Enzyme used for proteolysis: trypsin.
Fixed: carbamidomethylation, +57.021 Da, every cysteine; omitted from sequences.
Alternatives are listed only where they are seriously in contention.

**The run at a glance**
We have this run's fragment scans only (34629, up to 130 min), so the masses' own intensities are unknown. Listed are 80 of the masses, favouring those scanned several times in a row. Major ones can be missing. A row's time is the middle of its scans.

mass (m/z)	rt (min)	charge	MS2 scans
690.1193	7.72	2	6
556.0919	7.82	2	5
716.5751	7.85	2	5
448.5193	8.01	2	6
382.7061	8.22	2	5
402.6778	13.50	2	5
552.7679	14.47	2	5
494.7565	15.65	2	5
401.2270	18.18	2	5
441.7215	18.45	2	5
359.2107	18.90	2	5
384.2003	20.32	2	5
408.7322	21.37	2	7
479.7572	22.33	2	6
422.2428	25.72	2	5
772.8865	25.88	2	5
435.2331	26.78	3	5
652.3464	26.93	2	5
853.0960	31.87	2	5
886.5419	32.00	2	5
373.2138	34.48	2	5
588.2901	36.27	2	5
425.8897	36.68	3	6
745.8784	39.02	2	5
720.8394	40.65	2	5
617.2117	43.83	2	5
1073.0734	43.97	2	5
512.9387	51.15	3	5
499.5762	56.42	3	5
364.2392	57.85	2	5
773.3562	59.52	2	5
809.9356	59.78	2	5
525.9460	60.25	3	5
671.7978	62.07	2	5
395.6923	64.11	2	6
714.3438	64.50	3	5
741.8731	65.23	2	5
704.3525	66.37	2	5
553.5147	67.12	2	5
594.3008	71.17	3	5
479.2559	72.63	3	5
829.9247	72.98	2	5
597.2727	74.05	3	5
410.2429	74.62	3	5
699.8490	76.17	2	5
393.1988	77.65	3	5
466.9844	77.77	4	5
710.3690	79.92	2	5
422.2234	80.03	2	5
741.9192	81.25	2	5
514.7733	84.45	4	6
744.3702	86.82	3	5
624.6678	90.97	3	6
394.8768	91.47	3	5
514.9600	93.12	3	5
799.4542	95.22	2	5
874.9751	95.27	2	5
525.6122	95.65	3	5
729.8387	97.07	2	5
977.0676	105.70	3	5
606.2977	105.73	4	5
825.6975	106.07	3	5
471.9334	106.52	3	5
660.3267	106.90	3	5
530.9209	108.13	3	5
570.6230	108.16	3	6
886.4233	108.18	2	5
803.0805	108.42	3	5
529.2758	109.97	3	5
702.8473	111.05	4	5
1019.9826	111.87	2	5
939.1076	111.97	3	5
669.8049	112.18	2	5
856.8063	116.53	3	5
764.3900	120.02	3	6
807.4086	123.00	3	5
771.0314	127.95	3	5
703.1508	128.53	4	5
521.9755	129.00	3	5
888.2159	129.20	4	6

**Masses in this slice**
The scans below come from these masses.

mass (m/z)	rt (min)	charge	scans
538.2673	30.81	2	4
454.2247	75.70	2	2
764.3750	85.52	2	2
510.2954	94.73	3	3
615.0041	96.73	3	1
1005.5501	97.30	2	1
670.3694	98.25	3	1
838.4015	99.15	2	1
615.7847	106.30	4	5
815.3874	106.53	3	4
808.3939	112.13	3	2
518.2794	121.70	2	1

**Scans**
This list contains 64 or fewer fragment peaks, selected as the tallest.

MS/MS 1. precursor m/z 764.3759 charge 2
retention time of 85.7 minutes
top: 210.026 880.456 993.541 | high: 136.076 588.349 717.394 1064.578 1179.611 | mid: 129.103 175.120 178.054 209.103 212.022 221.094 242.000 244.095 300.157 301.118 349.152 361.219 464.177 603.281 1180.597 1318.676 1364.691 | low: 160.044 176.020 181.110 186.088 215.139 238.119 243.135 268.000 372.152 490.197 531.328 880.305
Fragment matches: Y immonium 136.076, y_1 175.120, internal-GQ 186.088, b_2 221.094, internal-QD 244.095, internal-DAL 300.157, internal-GQD 301.118, b_3 349.152, y_3 361.219, internal-GQDA 372.152, b_4 464.177, y_5 531.328, y_6 588.349, y_7 717.394, y_8 880.456, y_9 993.541, y_10 1064.578, y_11 1179.611, y_13 1364.691
Proposed sequence: YGQDALYEGGLSVR
Confidence: confident
Other contenders: none found

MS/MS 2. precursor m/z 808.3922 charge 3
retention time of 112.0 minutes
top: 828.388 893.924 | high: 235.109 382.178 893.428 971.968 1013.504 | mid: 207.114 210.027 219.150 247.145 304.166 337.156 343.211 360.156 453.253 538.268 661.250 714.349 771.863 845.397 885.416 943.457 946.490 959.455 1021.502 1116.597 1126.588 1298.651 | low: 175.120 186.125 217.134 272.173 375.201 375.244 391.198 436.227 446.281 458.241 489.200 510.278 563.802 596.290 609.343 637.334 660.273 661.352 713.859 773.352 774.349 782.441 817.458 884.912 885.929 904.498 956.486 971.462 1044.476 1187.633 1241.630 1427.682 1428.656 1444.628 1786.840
Fragment matches: y_1 175.120, internal-GK 186.125, a_2 207.114, internal-FV-CO 219.150, b_2 235.109, internal-FV 247.145, y_2 272.173, internal-FVG 304.166, y_3 343.211, internal-PFD 360.156, b_3 382.178, y_4 458.241, internal-PFDE 489.200, a_5 510.278, b_5 538.268, y_11++ 563.802, a_6 609.343, b_6 637.334, internal-PFDEGN(+0.98) 661.250, y_14++ 714.349, y_15++ 771.863, y_8 828.388, y_16++ 845.397, y_17-H2O++ 884.912, y_17-NH3++ 885.416, y_17++ 893.924, y_18++ 943.457, y_9 956.486, y_19++ 971.968, y_10 1013.504, y_20++ 1021.502, y_11 1126.588, y_12 1241.630, y_13 1298.651, y_14 1427.682, y_17 1786.840
Proposed sequence: YAFVGVPFDEGN(+0.98)IGKPGSEDAPR
Confidence: confident
Other contenders: none found

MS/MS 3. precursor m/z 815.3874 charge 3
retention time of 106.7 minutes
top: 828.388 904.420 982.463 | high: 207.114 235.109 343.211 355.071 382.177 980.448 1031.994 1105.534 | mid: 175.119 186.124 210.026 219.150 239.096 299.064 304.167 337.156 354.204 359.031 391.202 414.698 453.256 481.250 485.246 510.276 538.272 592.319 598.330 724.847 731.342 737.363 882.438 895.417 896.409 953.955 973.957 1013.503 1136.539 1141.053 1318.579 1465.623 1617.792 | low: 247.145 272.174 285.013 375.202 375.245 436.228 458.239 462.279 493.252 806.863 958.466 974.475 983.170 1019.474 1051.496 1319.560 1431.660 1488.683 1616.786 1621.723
Against scan 2, this peptide measures about 20.99 Da heavier. The peaks in common include that scan's b_3, b_5, y_1, y_2, y_3, y_4, y_8 and y_10. Shifted by that mass, divided by the ion's charge: scan 2's y_14++ to 724.847, y_17++ to 904.420, y_18++ to 953.955, y_19++ to 982.463, y_20++ to 1031.994.
Fragment matches: y_1 175.119, internal-GK 186.124, a_2 207.114, internal-FV-CO 219.150, b_2 235.109, internal-FV 247.145, y_2 272.174, internal-FVG 304.167, y_3 343.211, internal-AFVG 375.202, b_3 382.177, y_8++ 414.698, a_4 453.256, y_4 458.239, b_4 481.250, a_5 510.276, b_5 538.272, y_14++ 724.847, y_7 731.342, y_21+++ 737.363, y_8 828.388, y_17-H2O++ 895.417, y_17++ 904.420, y_18++ 953.955, y_19-NH3++ 973.957, y_19++ 982.463, y_10 1013.503, y_20++ 1031.994, b_20++ 1051.496, y_21++ 1105.534, y_22++ 1141.053, b_12 1318.579, b_13 1431.660, b_14 1488.683, b_15 1616.786
Proposed sequence: YAFVGVPFDEGNIGKPGSEDAPR + a sodium ion in place of a proton (+21.982 Da) (site open)
Confidence: probable
Other contenders: none found

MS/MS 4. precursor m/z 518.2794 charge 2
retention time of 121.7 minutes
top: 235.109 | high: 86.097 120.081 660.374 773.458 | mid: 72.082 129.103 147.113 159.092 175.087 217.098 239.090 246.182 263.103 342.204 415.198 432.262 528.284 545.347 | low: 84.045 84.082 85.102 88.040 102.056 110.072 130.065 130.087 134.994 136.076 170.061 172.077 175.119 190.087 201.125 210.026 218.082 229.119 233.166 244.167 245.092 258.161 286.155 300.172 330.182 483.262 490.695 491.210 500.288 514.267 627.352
Fragment matches: V immonium 72.082, K-NH3 immonium 84.082, L/I immonium 86.097, a_1 88.040, F immonium 120.081, y_1-H2O 129.103, y_1-NH3 130.087, y_1 147.113, W immonium 159.092, internal-ID-CO 201.125, internal-ID 229.119, a_2 235.109, b_2-H2O 245.092, y_2 246.182, internal-WV-CO 258.161, b_2 263.103, internal-WV 286.155, internal-LW 300.172, internal-IDL 342.204, internal-DLW 415.198, y_3 432.262, internal-DLWV 514.267, internal-IDLW 528.284, y_4 545.347, y_5 660.374, y_6 773.458
Proposed sequence: DFIDLWVK
Confidence: confident
Other contenders: none found

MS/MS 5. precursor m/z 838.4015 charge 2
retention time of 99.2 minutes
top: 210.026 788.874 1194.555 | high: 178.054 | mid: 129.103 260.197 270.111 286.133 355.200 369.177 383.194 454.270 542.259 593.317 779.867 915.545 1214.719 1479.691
Fragment matches: y_1-H2O 129.103, y_2 260.197, internal-PDG 270.111, b_4 369.177, internal-PDGI 383.194, y_5 593.317, y_15-H2O++ 779.867, y_15++ 788.874, y_11 1194.555, y_14 1479.691
Proposed sequence: VPDGISDEQAAAMMLK
Confidence: probable
Other contenders: none found

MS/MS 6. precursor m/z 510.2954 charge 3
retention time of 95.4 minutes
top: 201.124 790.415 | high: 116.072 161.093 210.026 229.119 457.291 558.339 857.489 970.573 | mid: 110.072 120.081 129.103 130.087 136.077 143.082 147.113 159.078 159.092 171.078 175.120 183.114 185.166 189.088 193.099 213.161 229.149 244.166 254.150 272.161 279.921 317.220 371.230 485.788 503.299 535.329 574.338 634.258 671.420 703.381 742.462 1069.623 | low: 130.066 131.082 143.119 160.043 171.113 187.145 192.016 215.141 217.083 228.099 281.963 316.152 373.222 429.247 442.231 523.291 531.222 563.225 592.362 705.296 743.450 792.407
Fragment matches: a_2 161.093, b_2-H2O 171.078, y_1 175.120, b_2 189.088, b_3-H2O 228.099, y_4++ 229.149, internal-GTL-H2O 254.150, internal-GTL 272.161, internal-GTLV 371.230, y_8++ 429.247, b_5-H2O 442.231, y_4 457.291, y_9++ 485.788, y_10++ 535.329, y_5 558.339, y_6 671.420, y_7 742.462, y_8 857.489, y_9 970.573
Proposed sequence: STGTLVLDALTPGKR
Confidence: confident
Other contenders: none found
Probable second peptide in the scan: DLSEAWGIK, charge 2, m/z 509.76; its peaks: y_1 147.113, b_2 229.119, b_3 316.152, y_3 317.220, y_4 503.299, y_5 574.338, y_6 703.381, y_7 790.415

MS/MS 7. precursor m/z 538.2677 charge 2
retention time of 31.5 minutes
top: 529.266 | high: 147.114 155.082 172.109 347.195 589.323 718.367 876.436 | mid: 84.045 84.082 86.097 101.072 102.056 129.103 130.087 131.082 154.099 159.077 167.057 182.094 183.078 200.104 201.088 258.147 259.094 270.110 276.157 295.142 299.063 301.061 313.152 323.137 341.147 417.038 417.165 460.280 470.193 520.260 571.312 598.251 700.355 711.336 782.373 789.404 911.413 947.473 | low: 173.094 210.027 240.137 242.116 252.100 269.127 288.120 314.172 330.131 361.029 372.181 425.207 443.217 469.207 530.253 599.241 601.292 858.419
Fragment matches: E-H2O immonium 84.045, K-NH3 immonium 84.082, L/I immonium 86.097, a_1 101.072, E immonium 102.056, y_1-H2O 129.103, y_1-NH3 130.087, internal-AS-CO 131.082, y_1 147.114, internal-AS 159.077, a_2 172.109, internal-AE-CO 173.094, b_2-H2O 182.094, b_2-NH3 183.078, b_2 200.104, internal-AE 201.088, y_2-H2O 258.147, internal-EE 259.094, b_3-H2O 269.127, b_3-NH3 270.110, y_2 276.157, internal-SAE 288.120, internal-EIA 314.172, internal-AEE 330.131, b_4-NH3 341.147, y_3 347.195, internal-EEI 372.181, internal-SAEE 417.165, internal-AEEI 443.217, y_4 460.280, b_5-H2O 469.207, b_5-NH3 470.193, parent-H2O++ 529.266, y_5-H2O 571.312, y_5 589.323, b_6-H2O 598.251, b_6-NH3 599.241, y_6-H2O 700.355, b_7-H2O 711.336, y_6 718.367, b_8-H2O 782.373, y_7 789.404, y_8-H2O 858.419, y_8 876.436, b_9-H2O 911.413, y_9 947.473
Proposed sequence: QASAEEIAEK
Confidence: confident
Other contenders: none found

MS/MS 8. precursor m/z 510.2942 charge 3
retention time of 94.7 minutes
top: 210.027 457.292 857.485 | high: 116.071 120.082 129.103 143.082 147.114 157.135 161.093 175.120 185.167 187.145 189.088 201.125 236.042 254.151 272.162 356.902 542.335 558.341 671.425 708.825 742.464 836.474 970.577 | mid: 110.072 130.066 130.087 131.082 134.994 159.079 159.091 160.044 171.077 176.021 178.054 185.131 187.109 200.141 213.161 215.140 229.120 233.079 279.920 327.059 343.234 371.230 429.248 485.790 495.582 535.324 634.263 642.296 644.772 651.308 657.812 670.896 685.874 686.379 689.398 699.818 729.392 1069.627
The same precursor as scan 6. The peaks in common include scan 6's y_5, y_6, y_7, y_8, y_8++, y_9, y_9++ and y_10++.
Fragment matches: a_2 161.093, b_2-H2O 171.077, y_1 175.120, b_2 189.088, internal-GTL-H2O 254.151, internal-GTL 272.162, internal-GTLV 371.230, y_8++ 429.248, y_4 457.292, y_9++ 485.790, y_10++ 535.324, y_5 558.341, y_13++ 670.896, y_6 671.425, y_7 742.464, y_8 857.485, y_9 970.577, y_10 1069.627
Proposed sequence: STGTLVLDALTPGKR
Confidence: confident
Other contenders: none found

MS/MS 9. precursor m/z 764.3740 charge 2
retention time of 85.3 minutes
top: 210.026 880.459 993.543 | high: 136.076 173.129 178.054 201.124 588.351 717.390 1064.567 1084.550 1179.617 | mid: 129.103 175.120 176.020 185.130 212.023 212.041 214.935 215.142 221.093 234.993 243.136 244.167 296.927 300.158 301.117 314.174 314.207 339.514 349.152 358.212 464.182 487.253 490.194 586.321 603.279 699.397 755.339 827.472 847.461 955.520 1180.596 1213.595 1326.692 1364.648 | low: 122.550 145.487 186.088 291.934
Same precursor as scan 1 and at about the same time. The peaks in common include scan 1's b_4, y_1, y_6, y_7, y_8, y_9, y_10 and y_11.
Fragment matches: Y immonium 136.076, internal-LS-CO 173.129, y_1 175.120, internal-AL 185.130, internal-GQ 186.088, internal-LS 201.124, b_2 221.093, internal-DAL 300.158, internal-GQD 301.117, b_3 349.152, b_4 464.182, y_6 588.351, y_7 717.390, y_8 880.459, y_9 993.543, y_10 1064.567, y_11 1179.617
Proposed sequence: YGQDALYEGGLSVR
Confidence: confident
Other contenders: none found

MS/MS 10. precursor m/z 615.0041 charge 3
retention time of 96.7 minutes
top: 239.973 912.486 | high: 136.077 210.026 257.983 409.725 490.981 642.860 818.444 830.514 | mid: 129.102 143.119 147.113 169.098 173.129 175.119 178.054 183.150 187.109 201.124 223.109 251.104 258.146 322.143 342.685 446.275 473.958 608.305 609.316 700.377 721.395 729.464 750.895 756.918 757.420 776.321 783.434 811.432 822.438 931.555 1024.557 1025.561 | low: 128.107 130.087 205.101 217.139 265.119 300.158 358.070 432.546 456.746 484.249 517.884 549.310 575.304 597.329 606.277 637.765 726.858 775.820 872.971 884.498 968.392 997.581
Fragment matches: y_1-H2O 129.102, y_1-NH3 130.087, Y immonium 136.077, y_1 147.113, a_2 187.109, internal-LGS 258.146, y_8++ 409.725, b_8++ 456.746, y_6 608.305, y_7 721.395, b_7 783.434, y_8 818.444, b_8 912.486, b_9 1025.561
Proposed sequence: DVTRPTLEIPLGSGPYK
Confidence: probable
Other contenders: none found
Probable second peptide in the scan: ADLTTLGIAVTR, charge 2, m/z 615.86; its peaks: y_1 175.119, b_3 300.158, y_4 446.275, y_7 729.464, y_8 830.514, y_9 931.555

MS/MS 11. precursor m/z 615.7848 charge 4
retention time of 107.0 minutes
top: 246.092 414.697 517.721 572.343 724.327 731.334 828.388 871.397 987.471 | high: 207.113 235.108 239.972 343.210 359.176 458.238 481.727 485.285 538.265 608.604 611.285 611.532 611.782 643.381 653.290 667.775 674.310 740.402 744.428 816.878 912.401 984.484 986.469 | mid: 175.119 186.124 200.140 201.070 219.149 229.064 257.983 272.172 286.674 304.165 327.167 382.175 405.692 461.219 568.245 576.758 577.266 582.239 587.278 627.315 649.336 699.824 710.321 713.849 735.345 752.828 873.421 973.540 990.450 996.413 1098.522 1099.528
Relative to scan 3, this peptide measures about 15.97 Da heavier. The peaks in common include scan 3's b_5, y_1, y_2, y_3, y_4, y_7, y_8 and y_8++. Moved by the same mass, divided by the ion's charge: that scan's y_17++ to 912.401, y_19++ to 990.450.
Fragment matches: y_1 175.119, a_2 207.113, b_2 235.108, y_2 272.172, internal-FVG 304.165, y_3 343.210, b_3 382.175, y_8-H2O++ 405.692, y_8++ 414.697, y_4 458.238, b_5 538.265, y_5 587.278, y_17+++ 608.604, parent-H2O++++ 611.285, parent-NH3++++ 611.532, parent-NH3++++ 13C 611.782, y_13++ 649.336, y_6 674.310, y_14++ 713.849, y_7 731.334, b_15++ 816.878, y_8 828.388, y_17++ 912.401, y_19++ 990.450
Proposed sequence: YAFVGVPFDEGNIGKPGSEDAPR + a calcium ion in place of two protons (+37.947 Da) (site open)
Confidence: probable
Other contenders: none found

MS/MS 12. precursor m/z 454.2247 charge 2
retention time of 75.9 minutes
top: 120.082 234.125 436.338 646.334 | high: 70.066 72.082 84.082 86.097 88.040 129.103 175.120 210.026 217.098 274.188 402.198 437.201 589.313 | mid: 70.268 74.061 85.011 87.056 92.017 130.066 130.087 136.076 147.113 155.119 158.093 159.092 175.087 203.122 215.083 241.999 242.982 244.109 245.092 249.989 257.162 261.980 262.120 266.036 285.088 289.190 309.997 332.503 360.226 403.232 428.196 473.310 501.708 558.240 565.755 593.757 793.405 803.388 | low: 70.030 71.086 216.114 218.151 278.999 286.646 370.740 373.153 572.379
Fragment matches: V immonium 72.082, a_1 87.056, F immonium 120.082, y_1-NH3 158.093, W immonium 159.092, y_1 175.120, a_2 234.125, b_2-H2O 244.109, b_2-NH3 245.092, y_2-NH3 257.162, b_2 262.120, y_2 274.188, y_4-NH3++ 286.646, internal-GWE 373.153, y_3 403.232, y_4 589.313, y_5 646.334, y_6 793.405
Proposed sequence: NFGWEVR
Confidence: confident
Other contenders: none found
Probable second peptide in the scan: KYINTPAVIAAAK, charge 3, m/z 453.94; its peaks: y_1 147.113, y_2 218.151, y_3 289.190, y_4 360.226, y_5 473.310, y_6 572.379

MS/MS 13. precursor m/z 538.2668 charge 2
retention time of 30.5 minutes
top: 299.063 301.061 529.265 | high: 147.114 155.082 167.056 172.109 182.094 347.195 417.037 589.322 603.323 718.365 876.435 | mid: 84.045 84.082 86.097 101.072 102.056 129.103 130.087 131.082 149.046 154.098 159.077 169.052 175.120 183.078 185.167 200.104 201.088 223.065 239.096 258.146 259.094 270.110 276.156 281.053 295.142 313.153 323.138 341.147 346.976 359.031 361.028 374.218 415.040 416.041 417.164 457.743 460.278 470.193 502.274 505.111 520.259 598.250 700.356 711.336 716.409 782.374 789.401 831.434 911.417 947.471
Same precursor as scan 7. The peaks in common include scan 7's y_2, y_3, y_4, y_5, y_6, y_7, y_8 and y_9.
Fragment matches: E-H2O immonium 84.045, K-NH3 immonium 84.082, L/I immonium 86.097, a_1 101.072, E immonium 102.056, y_1-H2O 129.103, y_1-NH3 130.087, internal-AS-CO 131.082, y_1 147.114, internal-AS 159.077, a_2 172.109, b_2-H2O 182.094, b_2-NH3 183.078, b_2 200.104, internal-AE 201.088, y_2-H2O 258.146, internal-EE 259.094, b_3-NH3 270.110, y_2 276.156, b_4-NH3 341.147, y_3 347.195, internal-SAEE 417.164, y_4 460.278, b_5-NH3 470.193, parent-H2O++ 529.265, y_5 589.322, b_6-H2O 598.250, y_6-H2O 700.356, b_7-H2O 711.336, y_6 718.365, b_8-H2O 782.374, y_7 789.401, y_8 876.435, b_9-H2O 911.417, y_9 947.471
Proposed sequence: QASAEEIAEK
Confidence: confident
Other contenders: none found
Probable second peptide in the scan: GSTDLTQAQR, charge 2, m/z 538.77; its peaks: y_1 175.120, y_3 374.218, y_4 502.274, y_5 603.323, y_6 716.409, y_7 831.434

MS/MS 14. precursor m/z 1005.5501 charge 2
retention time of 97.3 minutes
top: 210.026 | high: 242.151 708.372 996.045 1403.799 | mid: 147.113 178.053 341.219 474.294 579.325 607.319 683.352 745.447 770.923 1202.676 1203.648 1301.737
Fragment matches: y_1 147.113, b_2 242.151, b_3 341.219, y_4 474.294, a_5 579.325, b_5 607.319, b_12++ 683.352, b_6 708.372, y_7 745.447, parent-H2O++ 996.045, y_11 1202.676, y_12 1301.737
Proposed sequence: IQVEHTVTEQVTGIDIVK as its M+1 isotope
Confidence: confident
Other contenders: none found

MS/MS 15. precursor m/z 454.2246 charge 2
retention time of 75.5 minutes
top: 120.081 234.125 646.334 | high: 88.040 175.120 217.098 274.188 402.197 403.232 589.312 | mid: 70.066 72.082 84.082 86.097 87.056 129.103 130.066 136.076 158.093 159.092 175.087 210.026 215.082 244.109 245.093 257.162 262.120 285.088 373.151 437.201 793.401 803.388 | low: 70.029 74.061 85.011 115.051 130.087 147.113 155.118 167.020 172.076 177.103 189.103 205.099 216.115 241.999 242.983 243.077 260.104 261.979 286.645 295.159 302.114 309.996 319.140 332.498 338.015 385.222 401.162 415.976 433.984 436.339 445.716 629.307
Same precursor as scan 12 and at about the same time. Shared peaks include that scan's b_2, y_1, y_2, y_3, y_4, y_5 and y_6.
Fragment matches: V immonium 72.082, a_1 87.056, F immonium 120.081, y_1-NH3 158.093, W immonium 159.092, y_1 175.120, internal-FG-CO 177.103, internal-FG 205.099, a_2 234.125, b_2-H2O 244.109, b_2-NH3 245.093, y_2-NH3 257.162, b_2 262.120, y_2 274.188, y_4-NH3++ 286.645, y_4++ 295.159, b_3-NH3 302.114, b_3 319.140, internal-GWE 373.151, y_3-H2O 385.222, y_3 403.232, parent-NH3++ 445.716, y_4 589.312, y_5-NH3 629.307, y_5 646.334, y_6 793.401
Proposed sequence: NFGWEVR
Confidence: confident
Other contenders: none found

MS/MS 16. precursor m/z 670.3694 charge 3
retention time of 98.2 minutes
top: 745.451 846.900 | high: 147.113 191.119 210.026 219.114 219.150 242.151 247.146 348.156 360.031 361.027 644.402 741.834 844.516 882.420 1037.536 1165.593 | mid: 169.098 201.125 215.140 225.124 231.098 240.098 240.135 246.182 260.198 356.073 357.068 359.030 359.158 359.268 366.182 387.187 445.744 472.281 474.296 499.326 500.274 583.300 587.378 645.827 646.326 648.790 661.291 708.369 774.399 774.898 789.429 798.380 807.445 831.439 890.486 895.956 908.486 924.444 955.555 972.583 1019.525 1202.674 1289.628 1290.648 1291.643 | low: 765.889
Fragment matches: y_1 147.113, internal-TV 201.125, b_2-NH3 225.124, internal-TE 231.098, b_2 242.151, y_2 246.182, internal-TEQ 359.158, y_3 359.268, internal-VEH 366.182, internal-TGID 387.187, b_8-H2O++ 445.744, y_4 474.296, b_10++ 583.300, y_5 587.378, y_6 644.402, b_6 708.369, y_7 745.451, b_7-H2O 789.429, b_7 807.445, y_8 844.516, b_8-H2O 890.486, b_8 908.486, y_9-NH3 955.555, y_9 972.583, b_9-H2O 1019.525, b_9 1037.536, b_10 1165.593, y_11 1202.674
Proposed sequence: IQVEHTVTEQVTGIDIVK
Confidence: confident
Other contenders: none found

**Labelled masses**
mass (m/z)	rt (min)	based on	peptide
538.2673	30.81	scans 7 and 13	QASAEEIAEK
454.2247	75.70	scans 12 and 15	NFGWEVR
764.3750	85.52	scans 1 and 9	YGQDALYEGGLSVR
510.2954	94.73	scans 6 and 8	STGTLVLDALTPGKR
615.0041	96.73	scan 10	DVTRPTLEIPLGSGPYK
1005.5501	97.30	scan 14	IQVEHTVTEQVTGIDIVK as its M+1 isotope
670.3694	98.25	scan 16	IQVEHTVTEQVTGIDIVK
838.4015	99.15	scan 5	VPDGISDEQAAAMMLK
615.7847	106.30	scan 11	YAFVGVPFDEGNIGKPGSEDAPR + a calcium ion in place of two protons (+37.947 Da) (site open)
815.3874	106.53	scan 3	YAFVGVPFDEGNIGKPGSEDAPR with a sodium ion in place of a proton (+21.982 Da) (unlocalised)
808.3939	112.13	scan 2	YAFVGVPFDEGN(+0.98)IGKPGSEDAPR
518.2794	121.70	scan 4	DFIDLWVK